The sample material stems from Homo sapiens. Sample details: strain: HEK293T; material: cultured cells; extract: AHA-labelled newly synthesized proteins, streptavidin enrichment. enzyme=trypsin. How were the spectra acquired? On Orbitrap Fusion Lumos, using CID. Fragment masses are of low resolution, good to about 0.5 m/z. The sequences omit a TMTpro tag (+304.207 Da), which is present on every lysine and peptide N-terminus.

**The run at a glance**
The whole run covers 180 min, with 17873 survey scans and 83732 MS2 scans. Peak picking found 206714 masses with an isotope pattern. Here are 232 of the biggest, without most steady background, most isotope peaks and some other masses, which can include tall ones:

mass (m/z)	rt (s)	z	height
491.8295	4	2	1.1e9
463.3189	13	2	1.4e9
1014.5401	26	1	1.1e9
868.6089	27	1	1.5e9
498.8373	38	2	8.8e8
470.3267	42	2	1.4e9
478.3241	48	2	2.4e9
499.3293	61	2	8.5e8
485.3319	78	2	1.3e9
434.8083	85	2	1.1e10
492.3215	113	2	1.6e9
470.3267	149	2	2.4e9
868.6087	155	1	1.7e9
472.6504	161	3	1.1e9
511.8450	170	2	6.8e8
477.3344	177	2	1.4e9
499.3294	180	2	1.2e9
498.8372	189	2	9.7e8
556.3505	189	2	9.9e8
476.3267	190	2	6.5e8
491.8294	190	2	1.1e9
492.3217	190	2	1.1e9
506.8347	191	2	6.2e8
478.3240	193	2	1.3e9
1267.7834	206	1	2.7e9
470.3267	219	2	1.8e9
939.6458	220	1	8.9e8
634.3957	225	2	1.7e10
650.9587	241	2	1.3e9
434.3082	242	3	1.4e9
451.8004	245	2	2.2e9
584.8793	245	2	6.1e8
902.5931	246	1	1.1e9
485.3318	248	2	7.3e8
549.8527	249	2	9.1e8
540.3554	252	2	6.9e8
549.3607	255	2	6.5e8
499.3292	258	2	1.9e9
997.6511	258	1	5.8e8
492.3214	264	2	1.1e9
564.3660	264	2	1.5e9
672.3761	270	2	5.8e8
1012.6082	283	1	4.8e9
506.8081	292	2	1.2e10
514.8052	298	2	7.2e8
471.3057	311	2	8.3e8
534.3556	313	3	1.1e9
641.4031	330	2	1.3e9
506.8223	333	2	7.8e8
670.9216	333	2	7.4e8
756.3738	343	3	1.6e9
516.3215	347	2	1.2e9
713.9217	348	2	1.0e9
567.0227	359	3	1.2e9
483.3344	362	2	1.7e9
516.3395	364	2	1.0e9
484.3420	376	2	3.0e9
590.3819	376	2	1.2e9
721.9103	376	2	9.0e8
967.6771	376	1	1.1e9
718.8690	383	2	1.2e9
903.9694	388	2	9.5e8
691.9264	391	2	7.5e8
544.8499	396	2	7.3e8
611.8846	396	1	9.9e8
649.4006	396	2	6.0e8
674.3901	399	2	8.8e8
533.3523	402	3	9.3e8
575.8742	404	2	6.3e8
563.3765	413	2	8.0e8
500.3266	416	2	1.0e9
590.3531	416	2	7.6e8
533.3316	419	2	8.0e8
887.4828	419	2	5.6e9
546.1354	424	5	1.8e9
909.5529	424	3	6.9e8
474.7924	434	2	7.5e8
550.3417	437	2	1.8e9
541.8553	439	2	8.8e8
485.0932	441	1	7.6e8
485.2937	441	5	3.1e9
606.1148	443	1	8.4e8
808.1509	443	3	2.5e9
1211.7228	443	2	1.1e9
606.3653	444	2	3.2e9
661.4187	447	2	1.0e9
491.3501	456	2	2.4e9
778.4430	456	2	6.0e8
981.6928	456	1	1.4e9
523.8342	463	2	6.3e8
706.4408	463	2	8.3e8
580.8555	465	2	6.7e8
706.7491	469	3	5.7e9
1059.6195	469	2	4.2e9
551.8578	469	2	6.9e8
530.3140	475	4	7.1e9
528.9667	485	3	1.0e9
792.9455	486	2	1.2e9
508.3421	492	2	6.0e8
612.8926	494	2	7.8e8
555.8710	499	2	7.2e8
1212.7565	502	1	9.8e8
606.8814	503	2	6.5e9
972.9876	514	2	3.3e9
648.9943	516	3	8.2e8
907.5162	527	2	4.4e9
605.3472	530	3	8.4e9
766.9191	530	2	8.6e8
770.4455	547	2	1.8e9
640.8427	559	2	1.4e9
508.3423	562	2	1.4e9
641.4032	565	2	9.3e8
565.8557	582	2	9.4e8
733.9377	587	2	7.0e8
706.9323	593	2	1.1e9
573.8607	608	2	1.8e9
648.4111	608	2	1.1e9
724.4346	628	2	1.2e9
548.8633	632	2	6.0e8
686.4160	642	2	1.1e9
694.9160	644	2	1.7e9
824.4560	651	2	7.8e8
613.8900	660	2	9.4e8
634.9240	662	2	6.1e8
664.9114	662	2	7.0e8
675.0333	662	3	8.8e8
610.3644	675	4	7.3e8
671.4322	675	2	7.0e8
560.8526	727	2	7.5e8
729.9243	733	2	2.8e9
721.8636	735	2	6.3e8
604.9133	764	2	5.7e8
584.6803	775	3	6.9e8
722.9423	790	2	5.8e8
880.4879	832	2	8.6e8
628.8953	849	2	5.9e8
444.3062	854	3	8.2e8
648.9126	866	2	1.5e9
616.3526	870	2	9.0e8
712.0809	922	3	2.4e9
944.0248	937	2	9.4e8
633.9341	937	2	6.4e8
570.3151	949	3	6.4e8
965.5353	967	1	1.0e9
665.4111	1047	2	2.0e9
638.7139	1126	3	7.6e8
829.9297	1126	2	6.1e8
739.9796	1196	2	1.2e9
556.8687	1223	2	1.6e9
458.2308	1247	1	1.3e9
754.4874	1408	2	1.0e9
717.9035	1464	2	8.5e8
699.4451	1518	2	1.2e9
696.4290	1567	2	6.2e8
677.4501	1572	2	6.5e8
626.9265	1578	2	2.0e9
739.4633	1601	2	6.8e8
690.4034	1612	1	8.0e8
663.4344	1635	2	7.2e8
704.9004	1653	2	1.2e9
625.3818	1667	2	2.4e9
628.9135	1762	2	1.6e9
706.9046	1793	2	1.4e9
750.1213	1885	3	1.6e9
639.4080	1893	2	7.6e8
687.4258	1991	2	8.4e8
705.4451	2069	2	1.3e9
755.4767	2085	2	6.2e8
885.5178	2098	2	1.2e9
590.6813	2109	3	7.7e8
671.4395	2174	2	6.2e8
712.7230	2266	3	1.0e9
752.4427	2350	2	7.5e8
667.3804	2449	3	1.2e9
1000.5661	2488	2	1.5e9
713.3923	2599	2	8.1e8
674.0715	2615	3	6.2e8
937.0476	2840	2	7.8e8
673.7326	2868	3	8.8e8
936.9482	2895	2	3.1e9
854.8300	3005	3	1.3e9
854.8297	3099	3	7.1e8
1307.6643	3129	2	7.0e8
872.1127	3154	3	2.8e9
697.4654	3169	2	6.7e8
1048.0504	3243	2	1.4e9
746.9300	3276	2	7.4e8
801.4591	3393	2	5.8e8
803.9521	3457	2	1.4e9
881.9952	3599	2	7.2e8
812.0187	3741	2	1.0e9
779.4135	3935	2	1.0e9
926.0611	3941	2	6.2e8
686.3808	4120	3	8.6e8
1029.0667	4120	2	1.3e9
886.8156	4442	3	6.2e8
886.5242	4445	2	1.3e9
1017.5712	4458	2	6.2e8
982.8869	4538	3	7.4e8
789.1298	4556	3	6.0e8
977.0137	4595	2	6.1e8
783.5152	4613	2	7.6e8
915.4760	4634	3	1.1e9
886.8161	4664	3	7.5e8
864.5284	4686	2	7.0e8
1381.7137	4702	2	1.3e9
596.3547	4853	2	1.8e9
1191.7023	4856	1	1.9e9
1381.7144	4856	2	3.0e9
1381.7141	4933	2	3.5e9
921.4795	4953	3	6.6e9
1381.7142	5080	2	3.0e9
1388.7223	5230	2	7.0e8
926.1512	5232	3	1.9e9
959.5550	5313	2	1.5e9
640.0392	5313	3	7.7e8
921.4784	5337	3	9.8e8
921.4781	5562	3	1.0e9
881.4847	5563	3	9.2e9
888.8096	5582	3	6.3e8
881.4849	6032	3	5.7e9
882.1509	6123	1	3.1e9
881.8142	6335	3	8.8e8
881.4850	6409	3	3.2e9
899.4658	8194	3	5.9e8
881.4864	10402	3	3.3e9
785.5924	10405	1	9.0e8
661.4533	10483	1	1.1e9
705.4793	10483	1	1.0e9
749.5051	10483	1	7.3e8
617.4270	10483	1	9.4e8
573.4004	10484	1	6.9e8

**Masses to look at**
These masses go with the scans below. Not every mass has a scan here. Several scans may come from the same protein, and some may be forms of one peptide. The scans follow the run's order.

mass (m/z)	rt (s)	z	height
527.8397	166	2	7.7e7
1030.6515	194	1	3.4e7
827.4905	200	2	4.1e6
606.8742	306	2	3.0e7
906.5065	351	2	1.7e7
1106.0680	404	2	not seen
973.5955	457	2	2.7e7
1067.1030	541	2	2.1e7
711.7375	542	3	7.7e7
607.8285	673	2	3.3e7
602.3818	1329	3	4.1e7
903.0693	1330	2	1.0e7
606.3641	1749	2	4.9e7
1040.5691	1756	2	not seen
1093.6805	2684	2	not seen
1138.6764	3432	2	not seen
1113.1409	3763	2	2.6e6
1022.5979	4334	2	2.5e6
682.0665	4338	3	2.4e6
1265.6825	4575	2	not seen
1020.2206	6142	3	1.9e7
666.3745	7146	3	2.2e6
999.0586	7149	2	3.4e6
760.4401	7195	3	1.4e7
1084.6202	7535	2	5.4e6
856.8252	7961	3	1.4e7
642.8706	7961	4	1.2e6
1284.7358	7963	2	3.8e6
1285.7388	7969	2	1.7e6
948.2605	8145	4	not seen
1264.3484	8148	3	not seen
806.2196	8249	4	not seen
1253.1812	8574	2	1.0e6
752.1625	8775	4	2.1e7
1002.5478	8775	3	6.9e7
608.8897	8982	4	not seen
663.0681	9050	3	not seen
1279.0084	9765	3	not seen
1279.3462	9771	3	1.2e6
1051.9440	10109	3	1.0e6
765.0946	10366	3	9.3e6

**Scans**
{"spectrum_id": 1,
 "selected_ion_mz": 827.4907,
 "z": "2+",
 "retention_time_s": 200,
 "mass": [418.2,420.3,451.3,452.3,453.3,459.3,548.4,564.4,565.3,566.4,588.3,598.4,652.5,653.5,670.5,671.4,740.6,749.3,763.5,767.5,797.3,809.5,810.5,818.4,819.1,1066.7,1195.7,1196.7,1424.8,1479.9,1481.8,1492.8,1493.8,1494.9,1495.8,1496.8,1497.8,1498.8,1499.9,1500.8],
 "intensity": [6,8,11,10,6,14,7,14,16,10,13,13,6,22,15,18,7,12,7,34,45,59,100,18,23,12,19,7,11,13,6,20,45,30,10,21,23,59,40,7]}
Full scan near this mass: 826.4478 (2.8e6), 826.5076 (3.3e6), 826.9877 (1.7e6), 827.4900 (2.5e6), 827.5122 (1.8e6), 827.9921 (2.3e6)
What each peak is: 459.3 y4; 588.3 y5; 1066.7 b4; 1195.7 b5; 598.4 b5^2; 1479.9 b8; 740.6 b8^2; 818.4 parent-H2O^2; 1196.7 b5+i
Peptide candidates:
* SLKEEGVQR [0.90]
From: Alpha-taxilin (TXLNA, P40222)

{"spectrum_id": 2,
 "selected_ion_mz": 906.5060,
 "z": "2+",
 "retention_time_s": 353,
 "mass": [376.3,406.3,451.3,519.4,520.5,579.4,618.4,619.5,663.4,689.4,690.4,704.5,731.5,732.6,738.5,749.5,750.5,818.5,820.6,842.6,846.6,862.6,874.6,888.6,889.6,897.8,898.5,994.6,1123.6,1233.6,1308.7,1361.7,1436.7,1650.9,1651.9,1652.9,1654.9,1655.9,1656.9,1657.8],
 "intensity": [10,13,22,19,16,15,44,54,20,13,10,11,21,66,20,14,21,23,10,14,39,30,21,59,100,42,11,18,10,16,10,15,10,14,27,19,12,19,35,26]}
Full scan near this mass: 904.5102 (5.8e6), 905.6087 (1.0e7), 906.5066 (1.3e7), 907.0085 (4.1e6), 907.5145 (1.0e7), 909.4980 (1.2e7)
What each peak is: 451.3 y1; 579.4 y2; 820.6 y4; 994.6 y6; 1123.6 y7; 1308.7 y9; 1436.7 y10; 376.3 b1; 618.4 b3; 689.4 b4; 818.5 b5; 1233.6 b9; 1361.7 b10; 889.6 y5-H2O; 897.8 parent-H2O^2
Peptide candidates:
* AQNAESSLQQK [0.99]
From: RUN and FYVE domain-containing protein 1 (RUFY1, Q96T51)

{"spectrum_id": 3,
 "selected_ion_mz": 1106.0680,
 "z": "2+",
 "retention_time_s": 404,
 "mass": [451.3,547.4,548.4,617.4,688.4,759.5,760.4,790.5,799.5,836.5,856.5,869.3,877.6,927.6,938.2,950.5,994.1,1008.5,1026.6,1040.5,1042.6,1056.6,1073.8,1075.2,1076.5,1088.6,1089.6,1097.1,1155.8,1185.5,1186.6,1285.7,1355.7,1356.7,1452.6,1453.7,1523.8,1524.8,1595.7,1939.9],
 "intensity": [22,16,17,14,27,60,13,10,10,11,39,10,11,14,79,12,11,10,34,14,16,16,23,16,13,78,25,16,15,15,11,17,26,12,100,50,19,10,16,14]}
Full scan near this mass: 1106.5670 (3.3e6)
What each peak is: 799.5 y8; 1056.6 y11; 1185.5 y12; 1452.6 y15; 1523.8 y16; 617.4 b3; 688.4 b4; 759.5 b5; 927.6 b7; 1026.6 b8; 1155.8 b9; 1939.9 b18; 1008.5 b8-H2O; 856.5 y9 or b6; 1355.7 b11 or y14; 1097.1 parent-H2O^2; 760.4 b5+i; 1186.6 y12+i; 1453.7 y15+i; 1524.8 y16+i
Peptide candidates:
* PSQAAPAVEAEGPGSSQAPR [0.99]
From: Alpha-taxilin (TXLNA, P40222)

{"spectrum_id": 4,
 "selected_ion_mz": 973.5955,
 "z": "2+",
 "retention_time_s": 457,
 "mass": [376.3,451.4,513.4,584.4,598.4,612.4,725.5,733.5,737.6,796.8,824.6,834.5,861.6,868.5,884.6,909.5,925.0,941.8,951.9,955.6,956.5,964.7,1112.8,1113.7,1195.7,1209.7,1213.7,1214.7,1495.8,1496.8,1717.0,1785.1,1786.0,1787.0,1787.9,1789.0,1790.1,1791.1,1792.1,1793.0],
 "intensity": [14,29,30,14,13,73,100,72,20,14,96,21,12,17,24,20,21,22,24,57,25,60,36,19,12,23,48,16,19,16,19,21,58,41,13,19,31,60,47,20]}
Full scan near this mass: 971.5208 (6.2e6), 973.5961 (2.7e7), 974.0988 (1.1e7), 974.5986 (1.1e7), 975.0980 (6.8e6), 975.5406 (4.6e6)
What each peak is: 451.4 y1; 733.5 y4; 834.5 y5; 1209.7 y8; 737.6 b1; 884.6 b2; 1112.8 b4; 1213.7 b5; 1495.8 b8; 1195.7 b5-H2O; 955.6 a3; 964.7 parent-H2O^2; 1113.7 b4+i; 1214.7 b5+i; 1496.8 b8+i
Peptide candidates:
* KFVETPGQK [0.99]
From: Lupus La protein (SSB, P05455)

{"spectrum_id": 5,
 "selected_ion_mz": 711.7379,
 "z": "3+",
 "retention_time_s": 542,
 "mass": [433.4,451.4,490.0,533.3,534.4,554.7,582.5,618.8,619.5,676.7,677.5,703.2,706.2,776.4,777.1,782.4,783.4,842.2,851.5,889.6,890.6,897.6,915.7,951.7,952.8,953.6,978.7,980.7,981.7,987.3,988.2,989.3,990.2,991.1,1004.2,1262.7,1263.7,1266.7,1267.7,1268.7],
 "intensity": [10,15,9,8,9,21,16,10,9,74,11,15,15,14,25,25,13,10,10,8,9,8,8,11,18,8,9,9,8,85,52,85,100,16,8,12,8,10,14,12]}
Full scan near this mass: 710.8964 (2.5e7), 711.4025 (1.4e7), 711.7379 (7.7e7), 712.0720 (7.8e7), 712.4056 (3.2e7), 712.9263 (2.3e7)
What each peak is: 451.4 y1; 582.5 y2; 782.4 y4; 897.6 y5; 851.5 y9^2; 978.7 b3; 490.0 b3^2; 554.7 b4^2; 618.8 b5^2; 676.7 b6^2; 776.4 b8^2; 703.2 b7-H2O^2; 842.2 b9^2 or y9-H2O^2; 706.2 parent-H2O^3; 783.4 y4+i
Peptide candidates:
* QKLEEDAEMK [0.99]
From: Lupus La protein (SSB, P05455)

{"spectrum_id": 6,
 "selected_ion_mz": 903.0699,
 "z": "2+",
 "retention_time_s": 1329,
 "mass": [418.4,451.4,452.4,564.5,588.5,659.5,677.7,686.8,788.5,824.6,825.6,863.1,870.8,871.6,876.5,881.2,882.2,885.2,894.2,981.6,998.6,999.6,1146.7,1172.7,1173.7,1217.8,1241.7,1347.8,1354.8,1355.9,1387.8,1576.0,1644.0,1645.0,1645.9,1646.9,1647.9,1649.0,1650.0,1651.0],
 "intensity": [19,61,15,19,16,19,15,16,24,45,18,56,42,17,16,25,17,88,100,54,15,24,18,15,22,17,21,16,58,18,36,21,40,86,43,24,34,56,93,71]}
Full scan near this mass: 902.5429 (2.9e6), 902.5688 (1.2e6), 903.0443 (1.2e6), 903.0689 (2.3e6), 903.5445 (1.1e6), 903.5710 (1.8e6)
What each peak is: 451.4 y1; 564.5 y2; 824.6 y4; 686.8 y6^2; 981.6 b3; 1241.7 b5; 1354.8 b6; 659.5 y3-H2O; 677.7 y6-H2O^2 or y3; 894.2 parent-H2O^2; 452.4 y1+i; 825.6 y4+i; 1355.9 b6+i
Peptide candidates:
* EKDFLLK [0.95]
From: Alpha-taxilin (TXLNA, P40222)

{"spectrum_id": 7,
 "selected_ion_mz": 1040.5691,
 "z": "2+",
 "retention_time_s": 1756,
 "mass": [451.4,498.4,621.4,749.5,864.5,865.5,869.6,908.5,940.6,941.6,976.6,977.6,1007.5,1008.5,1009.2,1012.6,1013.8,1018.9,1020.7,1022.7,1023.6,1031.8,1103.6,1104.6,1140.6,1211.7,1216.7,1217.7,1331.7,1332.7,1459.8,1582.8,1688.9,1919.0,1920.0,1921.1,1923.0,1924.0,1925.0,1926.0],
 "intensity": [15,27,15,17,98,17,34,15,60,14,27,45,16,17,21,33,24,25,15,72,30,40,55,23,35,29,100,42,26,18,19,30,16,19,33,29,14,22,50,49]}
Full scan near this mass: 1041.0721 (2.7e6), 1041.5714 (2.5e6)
What each peak is: 498.4 y4; 869.6 y8; 940.6 y9; 1103.6 y10; 1216.7 y11; 1331.7 y12; 1459.8 y13; 1688.9 y15; 621.4 b3; 749.5 b4; 864.5 b5; 977.6 b6; 1140.6 b7; 1211.7 b8; 1582.8 b12; 1031.8 parent-H2O^2; 865.5 b5+i; 941.6 y9+i; 1104.6 y10+i; 1217.7 y11+i; 1332.7 y12+i
Peptide candidates:
* STQQDIYAGSVQPILR [0.99]
From: Kinesin-like protein KIF22 (KIF22, Q14807)

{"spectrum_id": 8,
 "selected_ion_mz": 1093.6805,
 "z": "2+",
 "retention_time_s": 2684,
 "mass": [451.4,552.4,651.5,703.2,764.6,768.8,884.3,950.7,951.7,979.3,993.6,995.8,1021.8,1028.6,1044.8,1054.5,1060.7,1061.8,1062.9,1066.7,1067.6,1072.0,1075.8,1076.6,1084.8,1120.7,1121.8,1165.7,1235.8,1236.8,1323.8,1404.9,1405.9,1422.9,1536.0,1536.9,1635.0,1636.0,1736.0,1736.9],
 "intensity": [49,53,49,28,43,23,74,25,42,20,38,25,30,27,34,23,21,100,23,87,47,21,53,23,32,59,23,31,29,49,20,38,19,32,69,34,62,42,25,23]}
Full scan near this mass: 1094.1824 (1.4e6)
What each peak is: 451.4 y1; 552.4 y2; 651.5 y3; 764.6 y4; 950.7 y6; 1021.8 y7; 1120.7 y8; 1235.8 y9; 884.3 y11^2; 951.7 b3; 1066.7 b4; 1165.7 b5; 1236.8 b6; 1323.8 b7; 1422.9 b8; 1536.0 b9; 768.8 b9^2; 1635.0 b10; 1736.0 b11; 1404.9 b8-H2O; 703.2 b8-H2O^2; 1084.8 parent-H2O^2; 1067.6 b4+i; 1121.8 y8+i; 1405.9 b8-H2O+i; 1536.9 b9+i; 1636.0 b10+i; 1736.9 b11+i
Peptide candidates:
* DKVDVASVIVTK [0.99]
From: Signal recognition particle subunit SRP54 (SRP54, P61011)

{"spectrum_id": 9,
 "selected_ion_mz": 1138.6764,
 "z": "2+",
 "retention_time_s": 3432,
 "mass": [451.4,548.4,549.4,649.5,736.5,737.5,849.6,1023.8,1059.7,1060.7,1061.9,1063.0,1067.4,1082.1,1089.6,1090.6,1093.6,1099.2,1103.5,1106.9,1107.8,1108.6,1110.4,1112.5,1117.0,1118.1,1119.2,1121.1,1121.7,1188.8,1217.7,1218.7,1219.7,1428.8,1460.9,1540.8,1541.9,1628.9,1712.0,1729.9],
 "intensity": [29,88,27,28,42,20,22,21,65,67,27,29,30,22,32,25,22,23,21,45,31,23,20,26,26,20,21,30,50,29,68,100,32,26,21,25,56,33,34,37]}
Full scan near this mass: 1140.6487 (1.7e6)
What each peak is: 451.4 y1; 548.4 y2; 649.5 y3; 736.5 y4; 849.6 y5; 1059.7 y7; 1089.6 b8; 1217.7 b10; 1540.8 b13; 549.4 y2+i; 737.5 y4+i; 1090.6 b8+i
Peptide candidates:
* LLASQGSQGAPLLSTPK [0.90]
From: Kinesin-like protein KIF22 (KIF22, Q14807)

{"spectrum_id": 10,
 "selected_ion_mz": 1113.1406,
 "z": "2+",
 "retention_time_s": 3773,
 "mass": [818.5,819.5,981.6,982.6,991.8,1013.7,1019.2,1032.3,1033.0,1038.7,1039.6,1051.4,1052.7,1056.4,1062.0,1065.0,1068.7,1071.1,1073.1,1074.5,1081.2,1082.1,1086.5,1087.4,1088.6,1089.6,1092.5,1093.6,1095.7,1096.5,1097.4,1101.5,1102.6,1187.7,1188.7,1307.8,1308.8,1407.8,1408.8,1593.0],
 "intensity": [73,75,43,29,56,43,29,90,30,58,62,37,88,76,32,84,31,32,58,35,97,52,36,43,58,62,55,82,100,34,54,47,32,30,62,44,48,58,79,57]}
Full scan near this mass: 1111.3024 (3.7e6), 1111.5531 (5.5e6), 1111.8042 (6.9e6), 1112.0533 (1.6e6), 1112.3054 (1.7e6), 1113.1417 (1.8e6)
What each peak is: 818.5 y5; 981.6 y6; 1038.7 y7; 1307.8 y10; 819.5 b5; 1088.6 b8; 1187.7 b9; 1407.8 b11; 982.6 y6+i
Peptide candidates:
* DGQLTVGLVGYPNVGK [0.90]
From: Large subunit GTPase 1 homolog (LSG1, Q9H089)

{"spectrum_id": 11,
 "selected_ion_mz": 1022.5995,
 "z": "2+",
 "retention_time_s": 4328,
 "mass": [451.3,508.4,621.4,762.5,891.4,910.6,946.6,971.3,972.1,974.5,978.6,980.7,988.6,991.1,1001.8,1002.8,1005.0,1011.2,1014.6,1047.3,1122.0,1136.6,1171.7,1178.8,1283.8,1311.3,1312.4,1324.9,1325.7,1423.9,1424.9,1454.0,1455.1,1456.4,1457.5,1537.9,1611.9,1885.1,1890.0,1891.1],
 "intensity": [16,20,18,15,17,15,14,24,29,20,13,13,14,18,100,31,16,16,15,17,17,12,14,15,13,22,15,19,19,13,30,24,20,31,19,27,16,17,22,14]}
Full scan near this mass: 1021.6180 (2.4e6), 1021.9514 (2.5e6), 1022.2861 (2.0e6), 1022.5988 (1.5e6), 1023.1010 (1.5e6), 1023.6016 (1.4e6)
What each peak is: 451.3 y1; 508.4 y2; 621.4 y3; 980.7 y6; 762.5 b5; 1324.9 b10; 1423.9 b11; 1325.7 b10+i
Peptide candidates:
* ESGAINTSLFVLGK [0.90]
From: Kinesin-like protein KIF22 (KIF22, Q14807)

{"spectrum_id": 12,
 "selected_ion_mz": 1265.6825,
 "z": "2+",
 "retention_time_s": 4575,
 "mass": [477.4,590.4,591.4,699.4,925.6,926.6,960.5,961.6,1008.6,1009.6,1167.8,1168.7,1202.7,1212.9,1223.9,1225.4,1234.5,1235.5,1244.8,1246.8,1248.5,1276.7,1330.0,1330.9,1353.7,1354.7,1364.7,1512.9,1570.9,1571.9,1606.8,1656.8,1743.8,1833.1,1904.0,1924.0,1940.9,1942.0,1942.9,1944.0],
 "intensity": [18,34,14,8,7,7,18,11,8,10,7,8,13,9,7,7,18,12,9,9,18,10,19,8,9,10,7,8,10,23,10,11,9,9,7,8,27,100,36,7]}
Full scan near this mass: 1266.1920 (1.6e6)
What each peak is: 699.4 y7; 925.6 y9; 1167.8 y11; 1353.7 y13; 1940.9 y20; 477.4 b2; 590.4 b3; 1234.5 b11; 1924.0 y20-NH3; 1942.0 b18-H2O; 591.4 b3+i; 1235.5 b11+i; 1942.9 b18-H2O+i
Peptide candidates:
* TALPTSGSSAGELELLAGEVPAR [0.90]
From: Epsin-1 (EPN1, Q9Y6I3)

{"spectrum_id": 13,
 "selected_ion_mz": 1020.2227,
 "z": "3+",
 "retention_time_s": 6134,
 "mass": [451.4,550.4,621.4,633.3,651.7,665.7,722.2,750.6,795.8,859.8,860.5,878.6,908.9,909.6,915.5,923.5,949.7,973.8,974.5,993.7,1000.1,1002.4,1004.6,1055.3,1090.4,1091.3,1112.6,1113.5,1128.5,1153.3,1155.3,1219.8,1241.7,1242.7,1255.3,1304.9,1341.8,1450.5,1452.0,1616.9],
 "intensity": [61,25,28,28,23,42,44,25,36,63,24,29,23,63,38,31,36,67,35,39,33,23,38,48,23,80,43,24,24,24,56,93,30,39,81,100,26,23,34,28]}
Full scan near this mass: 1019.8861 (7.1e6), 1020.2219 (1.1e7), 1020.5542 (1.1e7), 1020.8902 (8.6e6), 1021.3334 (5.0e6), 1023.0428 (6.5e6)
What each peak is: 451.4 y1; 550.4 y2; 621.4 y3; 750.6 y4; 878.6 y5; 949.7 y6; 1112.6 y7; 1241.7 y8; 1616.9 y11; 923.5 b6; 665.7 b10^2; 722.2 b11^2; 795.8 b12^2; 859.8 b13^2; 909.6 b14^2; 973.8 b15^2; 1091.3 b17^2; 1155.3 b18^2; 1219.8 b19^2; 1255.3 b20^2; 1304.9 b21^2; 1002.4 b7-H2O; 1113.5 y7+i
Peptide candidates:
* AITVFSPDGHLFQ[+0.9840]VEYAQEAVK [0.70]
From: Proteasome subunit alpha type-7 (PSMA7, O14818) (or a close relative), if the peptide is right

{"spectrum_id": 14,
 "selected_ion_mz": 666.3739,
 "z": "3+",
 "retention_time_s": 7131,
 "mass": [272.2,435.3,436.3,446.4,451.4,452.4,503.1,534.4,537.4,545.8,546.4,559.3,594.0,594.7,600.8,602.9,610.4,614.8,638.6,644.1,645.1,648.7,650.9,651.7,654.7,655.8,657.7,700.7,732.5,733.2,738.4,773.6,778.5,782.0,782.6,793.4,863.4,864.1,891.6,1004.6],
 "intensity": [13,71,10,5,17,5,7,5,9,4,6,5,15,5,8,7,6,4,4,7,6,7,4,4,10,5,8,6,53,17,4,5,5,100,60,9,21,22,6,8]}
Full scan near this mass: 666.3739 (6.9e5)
What each peak is: 272.2 y2; 435.3 y3; 534.4 y4; 793.4 y6; 610.4 y10^2; 778.5 b5; 891.6 b6; 1004.6 b7; 503.1 b7^2; 546.4 b8^2; 602.9 b9^2; 732.5 b11^2; 782.0 b12^2; 863.4 b13^2; 537.4 b8-H2O^2; 594.0 b9-H2O^2; 436.3 y3+i
Peptide candidates:
* SLSDALISLQMVYPR [0.99]
From: Nck-associated protein 1 (NCKAP1, Q9Y2A7)

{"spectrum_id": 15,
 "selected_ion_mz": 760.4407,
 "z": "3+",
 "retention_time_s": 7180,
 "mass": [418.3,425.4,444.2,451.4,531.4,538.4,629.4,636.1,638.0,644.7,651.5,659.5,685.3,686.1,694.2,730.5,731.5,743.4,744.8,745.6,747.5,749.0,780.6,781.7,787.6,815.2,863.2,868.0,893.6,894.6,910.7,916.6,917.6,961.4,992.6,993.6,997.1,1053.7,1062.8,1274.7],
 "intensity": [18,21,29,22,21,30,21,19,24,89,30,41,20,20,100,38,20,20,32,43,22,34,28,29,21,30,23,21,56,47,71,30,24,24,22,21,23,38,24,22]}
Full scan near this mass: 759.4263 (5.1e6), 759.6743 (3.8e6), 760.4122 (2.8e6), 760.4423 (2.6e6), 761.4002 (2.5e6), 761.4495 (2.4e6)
What each peak is: 425.4 y3; 538.4 y4; 651.5 y5; 780.6 y6; 893.6 y7; 992.6 y8; 418.3 b1; 531.4 b2; 659.5 b3; 730.5 b4; 787.6 b5; 916.6 b6; 644.7 b9^2; 694.2 b10^2; 815.2 b12^2; 731.5 b4+i
Peptide candidates:
* LLQAGEENQVLELLIHR [0.99]
From: Mediator of RNA polymerase II transcription subunit 4 (MED4, Q9NPJ6)

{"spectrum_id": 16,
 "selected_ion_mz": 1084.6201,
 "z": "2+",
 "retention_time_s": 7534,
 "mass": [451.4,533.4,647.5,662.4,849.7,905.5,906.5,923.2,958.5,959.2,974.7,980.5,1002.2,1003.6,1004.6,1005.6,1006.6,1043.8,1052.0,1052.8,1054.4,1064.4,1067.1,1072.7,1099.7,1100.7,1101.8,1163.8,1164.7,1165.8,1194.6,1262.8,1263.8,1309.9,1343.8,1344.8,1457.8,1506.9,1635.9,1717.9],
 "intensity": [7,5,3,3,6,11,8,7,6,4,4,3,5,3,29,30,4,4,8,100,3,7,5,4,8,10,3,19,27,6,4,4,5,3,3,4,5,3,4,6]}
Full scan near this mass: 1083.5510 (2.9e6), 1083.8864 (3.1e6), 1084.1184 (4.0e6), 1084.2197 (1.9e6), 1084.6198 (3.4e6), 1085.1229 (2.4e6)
What each peak is: 451.4 y1; 1163.8 y7; 1262.8 y8; 533.4 b2; 662.4 b3; 905.5 b5; 1004.6 b6; 1343.8 b9; 906.5 b5+i
Peptide candidates:
* LDEGWVPLEIM[+15.9949]IK via the M+1 peak [0.99]
From: Lupus La protein (SSB, P05455)

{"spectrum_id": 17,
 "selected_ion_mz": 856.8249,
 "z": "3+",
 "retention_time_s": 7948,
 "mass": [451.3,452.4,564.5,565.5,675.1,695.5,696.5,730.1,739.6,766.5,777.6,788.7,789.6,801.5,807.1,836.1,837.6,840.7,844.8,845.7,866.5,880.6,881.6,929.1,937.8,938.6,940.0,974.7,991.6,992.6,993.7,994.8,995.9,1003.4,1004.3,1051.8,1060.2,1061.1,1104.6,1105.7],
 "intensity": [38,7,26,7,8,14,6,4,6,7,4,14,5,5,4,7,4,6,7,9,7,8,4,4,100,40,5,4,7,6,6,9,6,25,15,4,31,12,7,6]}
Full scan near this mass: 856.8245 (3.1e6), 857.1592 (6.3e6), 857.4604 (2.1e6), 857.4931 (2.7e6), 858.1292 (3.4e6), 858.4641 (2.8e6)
What each peak is: 451.3 y1; 564.5 y2; 695.5 y3; 766.5 y4; 880.6 y5; 777.6 b5; 991.6 b7; 1104.6 b8; 788.7 b12^2; 937.8 b15^2; 1003.4 b16^2; 974.7 b7-NH3; 836.1 b13-H2O^2; 452.4 y1+i; 565.5 y2+i; 696.5 y3+i; 881.6 y5+i; 1105.7 b8+i
Peptide candidates:
* SLSNATIINEEVLNAMLK [0.99]
From: Signal recognition particle subunit SRP54 (SRP54, P61011)

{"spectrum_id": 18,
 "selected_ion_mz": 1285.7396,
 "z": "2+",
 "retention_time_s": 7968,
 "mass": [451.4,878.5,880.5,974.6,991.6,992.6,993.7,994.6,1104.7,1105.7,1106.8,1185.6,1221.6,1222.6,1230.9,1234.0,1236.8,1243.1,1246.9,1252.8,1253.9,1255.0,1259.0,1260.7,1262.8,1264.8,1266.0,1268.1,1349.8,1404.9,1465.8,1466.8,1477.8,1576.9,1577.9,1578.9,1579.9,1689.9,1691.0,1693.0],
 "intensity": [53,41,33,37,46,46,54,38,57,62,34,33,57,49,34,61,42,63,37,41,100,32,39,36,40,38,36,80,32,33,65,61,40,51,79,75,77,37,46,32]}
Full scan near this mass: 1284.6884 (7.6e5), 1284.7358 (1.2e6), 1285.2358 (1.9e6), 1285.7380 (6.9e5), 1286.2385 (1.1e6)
What each peak is: 451.4 y1; 880.5 y5; 993.7 y6; 1465.8 y10; 1578.9 y11; 878.5 b6; 991.6 b7; 1104.7 b8; 1477.8 b11; 1576.9 b12; 1689.9 b13; 974.6 b7-NH3; 994.6 y6+i; 1466.8 y10+i; 1579.9 y11+i; 1691.0 b13+i
Peptide candidates:
* SLSNATIIN[+0.9840]EEVLNAMLK via the M+1 peak [0.75]
* SLSN[+0.9840]ATIINEEVLNAMLK via the M+1 peak [0.10]
From: Signal recognition particle subunit SRP54 (SRP54, P61011)

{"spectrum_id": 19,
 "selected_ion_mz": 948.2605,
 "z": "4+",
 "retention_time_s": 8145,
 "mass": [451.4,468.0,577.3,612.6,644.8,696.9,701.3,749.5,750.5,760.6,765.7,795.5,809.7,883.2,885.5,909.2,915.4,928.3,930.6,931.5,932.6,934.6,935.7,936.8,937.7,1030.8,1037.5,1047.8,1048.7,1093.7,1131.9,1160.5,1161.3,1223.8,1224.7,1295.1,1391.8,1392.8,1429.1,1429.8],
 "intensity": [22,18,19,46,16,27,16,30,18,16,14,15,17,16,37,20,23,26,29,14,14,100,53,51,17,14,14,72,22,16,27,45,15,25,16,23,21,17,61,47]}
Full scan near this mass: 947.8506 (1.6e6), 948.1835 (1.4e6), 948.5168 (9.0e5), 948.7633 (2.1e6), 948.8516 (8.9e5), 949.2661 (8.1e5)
What each peak is: 1223.8 y11; 612.6 y11^2; 1391.8 y13; 760.6 y14^2; 1131.9 y21^2; 1160.5 y22^2; 1295.1 y25^2; 1429.1 y29^2; 577.3 b3; 934.6 b6; 468.0 b6^2; 930.6 y17-H2O^2; 1030.8 y19-H2O^2; 935.7 b6+i; 1224.7 y11+i; 1392.8 y13+i
Peptide candidates:
* ASNPFLPGGGPATGPSVTNPFQPAPPATLTLNQLR [0.60]
From: Epsin-1 (EPN1, Q9Y6I3), if the peptide is right

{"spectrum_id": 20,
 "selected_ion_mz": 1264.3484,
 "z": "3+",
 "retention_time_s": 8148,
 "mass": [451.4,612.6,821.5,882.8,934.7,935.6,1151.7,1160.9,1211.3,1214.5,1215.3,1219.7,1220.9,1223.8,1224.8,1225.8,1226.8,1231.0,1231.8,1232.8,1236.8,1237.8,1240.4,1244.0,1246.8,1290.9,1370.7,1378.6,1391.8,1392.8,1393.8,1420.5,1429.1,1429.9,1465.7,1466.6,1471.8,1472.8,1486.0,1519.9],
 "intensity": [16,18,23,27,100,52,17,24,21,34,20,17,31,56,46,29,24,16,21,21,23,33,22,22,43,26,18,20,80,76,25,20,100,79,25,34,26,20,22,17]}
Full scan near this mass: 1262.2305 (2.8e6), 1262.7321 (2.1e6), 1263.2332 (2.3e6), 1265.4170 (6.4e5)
What each peak is: 1223.8 y11; 612.6 y11^2; 1391.8 y13; 1519.9 y14; 882.8 y16^2; 1429.1 y29^2; 821.5 b5; 934.7 b6; 1370.7 b12; 1471.8 b13; 935.6 b6+i; 1224.8 y11+i; 1392.8 y13+i; 1472.8 b13+i
Peptide candidates:
* ASNPFLPGGGPATGPSVTNPFQPAPPATLTLNQLR via the M+1 peak [0.50]
From: Epsin-1 (EPN1, Q9Y6I3), if the peptide is right

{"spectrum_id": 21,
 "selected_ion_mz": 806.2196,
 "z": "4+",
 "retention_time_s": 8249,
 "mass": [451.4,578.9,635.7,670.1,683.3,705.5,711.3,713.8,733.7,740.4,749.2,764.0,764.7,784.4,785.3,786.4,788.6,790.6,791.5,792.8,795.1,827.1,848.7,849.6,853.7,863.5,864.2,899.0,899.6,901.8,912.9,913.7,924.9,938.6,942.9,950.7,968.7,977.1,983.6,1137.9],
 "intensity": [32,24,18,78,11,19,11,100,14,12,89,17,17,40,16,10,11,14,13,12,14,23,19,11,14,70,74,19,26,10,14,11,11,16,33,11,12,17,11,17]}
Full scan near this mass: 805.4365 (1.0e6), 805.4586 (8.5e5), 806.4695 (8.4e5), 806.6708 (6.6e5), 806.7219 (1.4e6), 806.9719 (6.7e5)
What each peak is: 451.4 y1; 670.1 y9^2; 713.8 y10^2; 749.2 y11^2; 784.4 y12^2; 848.7 y13^2; 912.9 y14^2; 977.1 y15^2; 705.5 b4; 863.5 b13^2; 899.0 b14^2; 942.9 b15^2
Peptide candidates:
* AVVMPLQLIQEQAASPNAEIHILK [0.90]
From: Kinesin-like protein KIF22 (KIF22, Q14807)

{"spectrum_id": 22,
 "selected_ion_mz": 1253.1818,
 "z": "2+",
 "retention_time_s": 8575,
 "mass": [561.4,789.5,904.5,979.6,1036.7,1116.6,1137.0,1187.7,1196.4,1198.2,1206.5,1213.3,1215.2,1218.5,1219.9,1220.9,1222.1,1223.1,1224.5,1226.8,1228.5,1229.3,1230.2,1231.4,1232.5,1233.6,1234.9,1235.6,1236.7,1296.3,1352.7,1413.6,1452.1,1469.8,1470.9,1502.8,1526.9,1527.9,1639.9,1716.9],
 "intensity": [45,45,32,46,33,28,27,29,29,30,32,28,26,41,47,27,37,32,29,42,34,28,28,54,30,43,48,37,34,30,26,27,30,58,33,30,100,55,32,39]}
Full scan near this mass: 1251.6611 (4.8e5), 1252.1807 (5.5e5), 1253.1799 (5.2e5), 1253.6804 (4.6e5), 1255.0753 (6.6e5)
What each peak is: 561.4 y5; 789.5 y7; 904.5 y8; 1116.6 y10; 1187.7 y11; 1469.8 y14; 1526.9 y15; 1639.9 y16; 979.6 b6; 1036.7 b7; 1502.8 b12; 1716.9 b14; 1470.9 y14+i; 1527.9 y15+i
Peptide candidates:
* TPESFLGPNAALVDLDSLVSR [0.90]
From: Epsin-1 (EPN1, Q9Y6I3)

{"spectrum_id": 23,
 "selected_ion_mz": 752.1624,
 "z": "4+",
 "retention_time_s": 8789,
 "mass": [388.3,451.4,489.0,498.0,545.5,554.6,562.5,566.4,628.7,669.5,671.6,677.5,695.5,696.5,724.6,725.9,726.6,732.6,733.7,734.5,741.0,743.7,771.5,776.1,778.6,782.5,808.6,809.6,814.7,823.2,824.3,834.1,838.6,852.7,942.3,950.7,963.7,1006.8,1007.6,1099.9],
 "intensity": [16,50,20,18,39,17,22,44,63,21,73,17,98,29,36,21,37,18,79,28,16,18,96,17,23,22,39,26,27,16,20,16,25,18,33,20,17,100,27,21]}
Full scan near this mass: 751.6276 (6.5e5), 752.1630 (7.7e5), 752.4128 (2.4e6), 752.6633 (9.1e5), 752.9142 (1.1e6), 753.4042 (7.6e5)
What each peak is: 451.4 y1; 566.4 y2; 695.5 y3; 808.6 y4; 562.5 y6^2; 778.6 y7^2; 671.6 y11^3; 669.5 b10^2; 942.3 b12^2; 1099.9 b14^2; 677.5 y3-H2O; 498.0 y5^2 or b7^2; 1006.8 y11^2 or b13^2; 696.5 y3+i; 809.6 y4+i
Peptide candidates:
* GFPTDATLDDIKEWLEDK [0.90]
From: Lupus La protein (SSB, P05455)

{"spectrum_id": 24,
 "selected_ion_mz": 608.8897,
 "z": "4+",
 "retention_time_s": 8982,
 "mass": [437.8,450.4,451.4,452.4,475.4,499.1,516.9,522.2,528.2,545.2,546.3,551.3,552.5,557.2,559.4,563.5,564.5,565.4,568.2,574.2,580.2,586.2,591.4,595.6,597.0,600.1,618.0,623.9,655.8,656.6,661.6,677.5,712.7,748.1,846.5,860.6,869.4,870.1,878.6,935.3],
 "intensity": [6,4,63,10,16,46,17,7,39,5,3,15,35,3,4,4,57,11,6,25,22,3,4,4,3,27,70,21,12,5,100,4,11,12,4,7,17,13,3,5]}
What each peak is: 451.4 y1; 564.5 y2; 677.5 y3; 655.8 b6^2; 712.7 b7^2; 748.1 b8^2; 878.6 b11^2; 935.3 b12^2; 869.4 b11-H2O^2; 452.4 y1+i; 565.4 y2+i
Peptide candidates:
* LKEFLALASSSLLK [0.99]
From: Nck-associated protein 1 (NCKAP1, Q9Y2A7)

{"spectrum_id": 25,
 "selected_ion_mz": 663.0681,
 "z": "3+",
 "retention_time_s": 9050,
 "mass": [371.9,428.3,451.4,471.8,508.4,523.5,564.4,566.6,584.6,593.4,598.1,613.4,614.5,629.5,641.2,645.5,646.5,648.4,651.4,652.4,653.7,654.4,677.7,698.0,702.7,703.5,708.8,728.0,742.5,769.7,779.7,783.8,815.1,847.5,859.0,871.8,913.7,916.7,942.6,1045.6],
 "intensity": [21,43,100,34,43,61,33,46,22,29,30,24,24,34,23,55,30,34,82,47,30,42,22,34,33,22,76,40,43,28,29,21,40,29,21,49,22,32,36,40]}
What each peak is: 593.4 y5; 1045.6 y9; 523.5 y9^2; 629.5 b4; 742.5 b5; 371.9 b5^2; 942.6 b7; 641.2 b10^2; 698.0 b11^2; 779.7 b12^2; 815.1 b13^2; 871.8 b14^2
Peptide candidates:
* GVPALLSPELLYALAR [0.90]
From: Fucose mutarotase (FUOM, A2VDF0)

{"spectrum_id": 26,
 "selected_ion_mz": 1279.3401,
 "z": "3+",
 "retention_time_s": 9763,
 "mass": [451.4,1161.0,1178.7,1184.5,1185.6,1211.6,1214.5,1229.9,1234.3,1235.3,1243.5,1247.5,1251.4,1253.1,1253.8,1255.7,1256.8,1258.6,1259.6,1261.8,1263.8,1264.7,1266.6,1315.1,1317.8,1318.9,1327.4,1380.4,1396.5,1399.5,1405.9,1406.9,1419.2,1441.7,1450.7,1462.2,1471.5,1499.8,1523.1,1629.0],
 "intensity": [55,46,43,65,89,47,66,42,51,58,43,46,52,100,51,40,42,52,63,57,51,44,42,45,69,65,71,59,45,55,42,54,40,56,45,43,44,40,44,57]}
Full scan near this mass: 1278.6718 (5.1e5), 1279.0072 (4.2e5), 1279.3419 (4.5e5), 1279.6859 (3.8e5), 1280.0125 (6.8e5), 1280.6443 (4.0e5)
What each peak is: 451.4 y1; 1184.5 y8; 1255.7 y9; 1259.6 y21^2; 1317.8 b9; 1234.3 b20^2; 1396.5 b24-H2O^2; 1318.9 b9+i
Peptide candidates:
* LNLQSVTEQSSLDDFLATAELAGTEFVAEK via the M+1 peak [0.35]
* LN[+0.9840]LQSVTEQSSLDDFLATAELAGTEFVAEK [0.10]
* LNLQ[+0.9840]SVTEQSSLDDFLATAELAGTEFVAEK [0.05]
* LNLQSVTEQ[+0.9840]SSLDDFLATAELAGTEFVAEK [0.05]
From: Large subunit GTPase 1 homolog (LSG1, Q9H089), if the peptide is right

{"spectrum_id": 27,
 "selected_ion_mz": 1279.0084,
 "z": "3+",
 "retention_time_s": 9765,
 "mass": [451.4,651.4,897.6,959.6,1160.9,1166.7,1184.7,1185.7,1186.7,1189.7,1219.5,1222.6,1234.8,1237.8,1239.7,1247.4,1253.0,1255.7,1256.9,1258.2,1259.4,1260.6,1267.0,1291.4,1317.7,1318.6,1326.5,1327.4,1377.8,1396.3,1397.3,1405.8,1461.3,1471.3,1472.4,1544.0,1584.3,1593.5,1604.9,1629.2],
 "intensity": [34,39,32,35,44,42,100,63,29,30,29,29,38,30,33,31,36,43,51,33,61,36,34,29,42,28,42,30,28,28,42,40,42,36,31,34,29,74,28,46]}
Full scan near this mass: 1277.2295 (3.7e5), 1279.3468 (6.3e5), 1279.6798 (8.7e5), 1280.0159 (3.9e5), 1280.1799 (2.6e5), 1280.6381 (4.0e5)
What each peak is: 451.4 y1; 651.4 y3; 897.6 y5; 1184.7 y8; 1255.7 y9; 959.6 b6; 1189.7 b8; 1317.7 b9; 1604.9 b12; 1326.5 b22^2; 1160.9 b19-H2O^2; 1396.3 b24-H2O^2; 1584.3 b27-H2O^2 or b27-NH3^2; 1185.7 y8+i; 1318.6 b9+i
Peptide candidates:
* LNLQSVTEQSSLDDFLATAELAGTEFVAEK [0.90]
From: Large subunit GTPase 1 homolog (LSG1, Q9H089)

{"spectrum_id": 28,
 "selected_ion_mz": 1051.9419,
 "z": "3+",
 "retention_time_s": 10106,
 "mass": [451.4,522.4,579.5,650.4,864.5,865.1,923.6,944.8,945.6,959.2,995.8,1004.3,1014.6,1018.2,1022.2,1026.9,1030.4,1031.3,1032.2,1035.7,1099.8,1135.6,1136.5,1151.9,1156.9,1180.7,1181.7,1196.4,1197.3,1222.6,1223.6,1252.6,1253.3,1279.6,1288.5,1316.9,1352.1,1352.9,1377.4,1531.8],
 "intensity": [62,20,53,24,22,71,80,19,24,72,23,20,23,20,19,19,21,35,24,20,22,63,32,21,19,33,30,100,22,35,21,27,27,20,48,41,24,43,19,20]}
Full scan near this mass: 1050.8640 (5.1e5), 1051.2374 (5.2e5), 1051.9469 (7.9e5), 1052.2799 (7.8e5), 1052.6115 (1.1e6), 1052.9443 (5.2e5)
What each peak is: 451.4 y1; 522.4 y2; 579.5 y3; 650.4 y4; 1135.6 b8; 1222.6 b9; 1531.8 b12; 945.6 b16^2; 1196.4 b20^2; 1252.6 b21^2; 1288.5 b22^2; 1316.9 b23^2; 1151.9 y20^2 or y8; 1136.5 b8+i; 1223.6 b9+i
Peptide candidates:
* GTLM[+15.9949]ELGISPIVTSGLIM[+15.9949]QLLAGAK [0.90]
From: Protein transport protein Sec61 subunit alpha isoform 1 (SEC61A1, P61619) (or a close relative)

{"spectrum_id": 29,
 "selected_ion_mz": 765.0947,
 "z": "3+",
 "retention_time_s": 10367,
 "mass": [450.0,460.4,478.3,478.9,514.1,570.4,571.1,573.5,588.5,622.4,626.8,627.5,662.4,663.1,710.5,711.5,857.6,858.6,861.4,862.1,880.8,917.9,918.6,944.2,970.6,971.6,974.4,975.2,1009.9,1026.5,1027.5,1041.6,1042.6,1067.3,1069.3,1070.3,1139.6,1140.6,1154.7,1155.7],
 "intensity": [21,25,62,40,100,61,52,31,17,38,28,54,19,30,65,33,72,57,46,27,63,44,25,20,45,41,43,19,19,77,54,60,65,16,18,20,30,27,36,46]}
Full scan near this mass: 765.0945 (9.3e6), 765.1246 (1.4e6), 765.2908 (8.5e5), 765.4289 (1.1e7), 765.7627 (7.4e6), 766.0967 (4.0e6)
What each peak is: 460.4 y4; 573.5 y5; 710.5 y6; 857.6 y7; 970.6 y8; 1041.6 y9; 1154.7 y10; 622.4 b3; 450.0 b5^2; 1026.5 b7; 1139.6 b8; 626.8 b9^2; 662.4 b10^2; 861.4 b13^2; 917.9 b14^2; 974.4 b15^2; 1009.9 b16^2; 711.5 y6+i; 1027.5 b7+i; 1140.6 b8+i
Peptide candidates:
* GMEFEGAIIALFHLLATR [0.99]
From: Protein transport protein Sec61 subunit alpha isoform 1 (SEC61A1, P61619)

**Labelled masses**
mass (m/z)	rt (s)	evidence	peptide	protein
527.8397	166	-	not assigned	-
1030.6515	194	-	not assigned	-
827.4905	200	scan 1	SLKEEGVQR	TXLNA
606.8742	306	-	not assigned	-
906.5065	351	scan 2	AQNAESSLQQK	RUFY1
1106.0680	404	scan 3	PSQAAPAVEAEGPGSSQAPR	TXLNA
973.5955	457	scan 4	KFVETPGQK	SSB
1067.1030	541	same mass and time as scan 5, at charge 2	QKLEEDAEMK	SSB
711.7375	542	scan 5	QKLEEDAEMK	SSB
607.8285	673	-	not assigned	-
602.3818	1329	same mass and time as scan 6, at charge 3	EKDFLLK	TXLNA
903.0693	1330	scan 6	EKDFLLK	TXLNA
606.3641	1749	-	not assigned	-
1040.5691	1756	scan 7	STQQDIYAGSVQPILR	KIF22
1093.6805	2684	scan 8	DKVDVASVIVTK	SRP54
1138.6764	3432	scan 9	LLASQGSQGAPLLSTPK	KIF22
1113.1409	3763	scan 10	DGQLTVGLVGYPNVGK	LSG1
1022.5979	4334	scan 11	ESGAINTSLFVLGK	KIF22
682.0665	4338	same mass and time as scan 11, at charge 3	ESGAINTSLFVLGK	KIF22
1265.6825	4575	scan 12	TALPTSGSSAGELELLAGEVPAR	EPN1
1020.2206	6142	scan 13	AITVFSPDGHLFQ[+0.9840]VEYAQEAVK (uncertain)	PSMA7 (or a close relative), if the peptide is right
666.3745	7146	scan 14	SLSDALISLQMVYPR	NCKAP1
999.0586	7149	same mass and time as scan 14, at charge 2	SLSDALISLQMVYPR	NCKAP1
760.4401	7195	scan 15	LLQAGEENQVLELLIHR	MED4
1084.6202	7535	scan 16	LDEGWVPLEIM[+15.9949]IK via the M+1 peak	SSB
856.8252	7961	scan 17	SLSNATIINEEVLNAMLK	SRP54
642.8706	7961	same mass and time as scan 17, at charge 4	SLSNATIINEEVLNAMLK	SRP54
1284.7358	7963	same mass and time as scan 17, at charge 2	SLSNATIINEEVLNAMLK	SRP54
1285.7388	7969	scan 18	SLSNATIIN[+0.9840]EEVLNAMLK via the M+1 peak (uncertain)	SRP54
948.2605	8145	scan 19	ASNPFLPGGGPATGPSVTNPFQPAPPATLTLNQLR (uncertain)	EPN1, if the peptide is right
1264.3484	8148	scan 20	ASNPFLPGGGPATGPSVTNPFQPAPPATLTLNQLR via the M+1 peak (uncertain)	EPN1, if the peptide is right
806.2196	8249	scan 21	AVVMPLQLIQEQAASPNAEIHILK	KIF22
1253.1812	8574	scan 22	TPESFLGPNAALVDLDSLVSR	EPN1
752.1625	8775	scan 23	GFPTDATLDDIKEWLEDK	SSB
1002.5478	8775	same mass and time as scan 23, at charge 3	GFPTDATLDDIKEWLEDK	SSB
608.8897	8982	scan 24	LKEFLALASSSLLK	NCKAP1
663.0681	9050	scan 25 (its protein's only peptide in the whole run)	GVPALLSPELLYALAR	FUOM (rests on one peptide)
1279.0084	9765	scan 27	LNLQSVTEQSSLDDFLATAELAGTEFVAEK	LSG1
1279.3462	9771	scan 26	LNLQSVTEQSSLDDFLATAELAGTEFVAEK via the M+1 peak (only a guess)	LSG1, if the peptide is right
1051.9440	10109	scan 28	GTLM[+15.9949]ELGISPIVTSGLIM[+15.9949]QLLAGAK	SEC61A1 (or a close relative)
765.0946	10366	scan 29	GMEFEGAIIALFHLLATR	SEC61A1

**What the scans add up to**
- Scans 1, 3 and 6: 3 peptides of Alpha-taxilin (TXLNA, P40222). These scans cover residues 34-53, 254-262 and 358-364 of its 546 residues.
- Scans 4, 5, 16 and 23: 4 peptides of Lupus La protein (SSB, P05455). These scans cover residues 42-54, 117-134, 166-174 and 215-224 of its 408 residues.
- Scans 7, 9, 11 and 21: 4 peptides of Kinesin-like protein KIF22 (KIF22, Q14807). These scans cover residues 98-113, 293-306, 449-465 and 529-552 of its 665 residues.
- Scans 8, 17 and 18: 2 peptides of Signal recognition particle subunit SRP54 (SRP54, P61011). These scans cover residues 16-33 and 238-249 of its 504 residues.
- Scans 10 and 27: 2 peptides of Large subunit GTPase 1 homolog (LSG1, Q9H089). These scans cover residues 48-77 and 384-399 of its 658 residues. Scan 26 may belong here too.
- Scans 12 and 22: 2 peptides of Epsin-1 (EPN1, Q9Y6I3). These scans cover residues 412-434 and 470-490 of its 576 residues. Scans 19 and 20 may belong here too.
- Scans 14 and 24: 2 peptides of Nck-associated protein 1 (NCKAP1, Q9Y2A7). These scans cover residues 202-216 and 1055-1068 of its 1128 residues.
- Scans 28 and 29: 2 peptides of Protein transport protein Sec61 subunit alpha isoform 1 (SEC61A1, P61619). These scans cover residues 74-98 and 206-223 of its 476 residues. 1 of the peptides could also come from a close relative.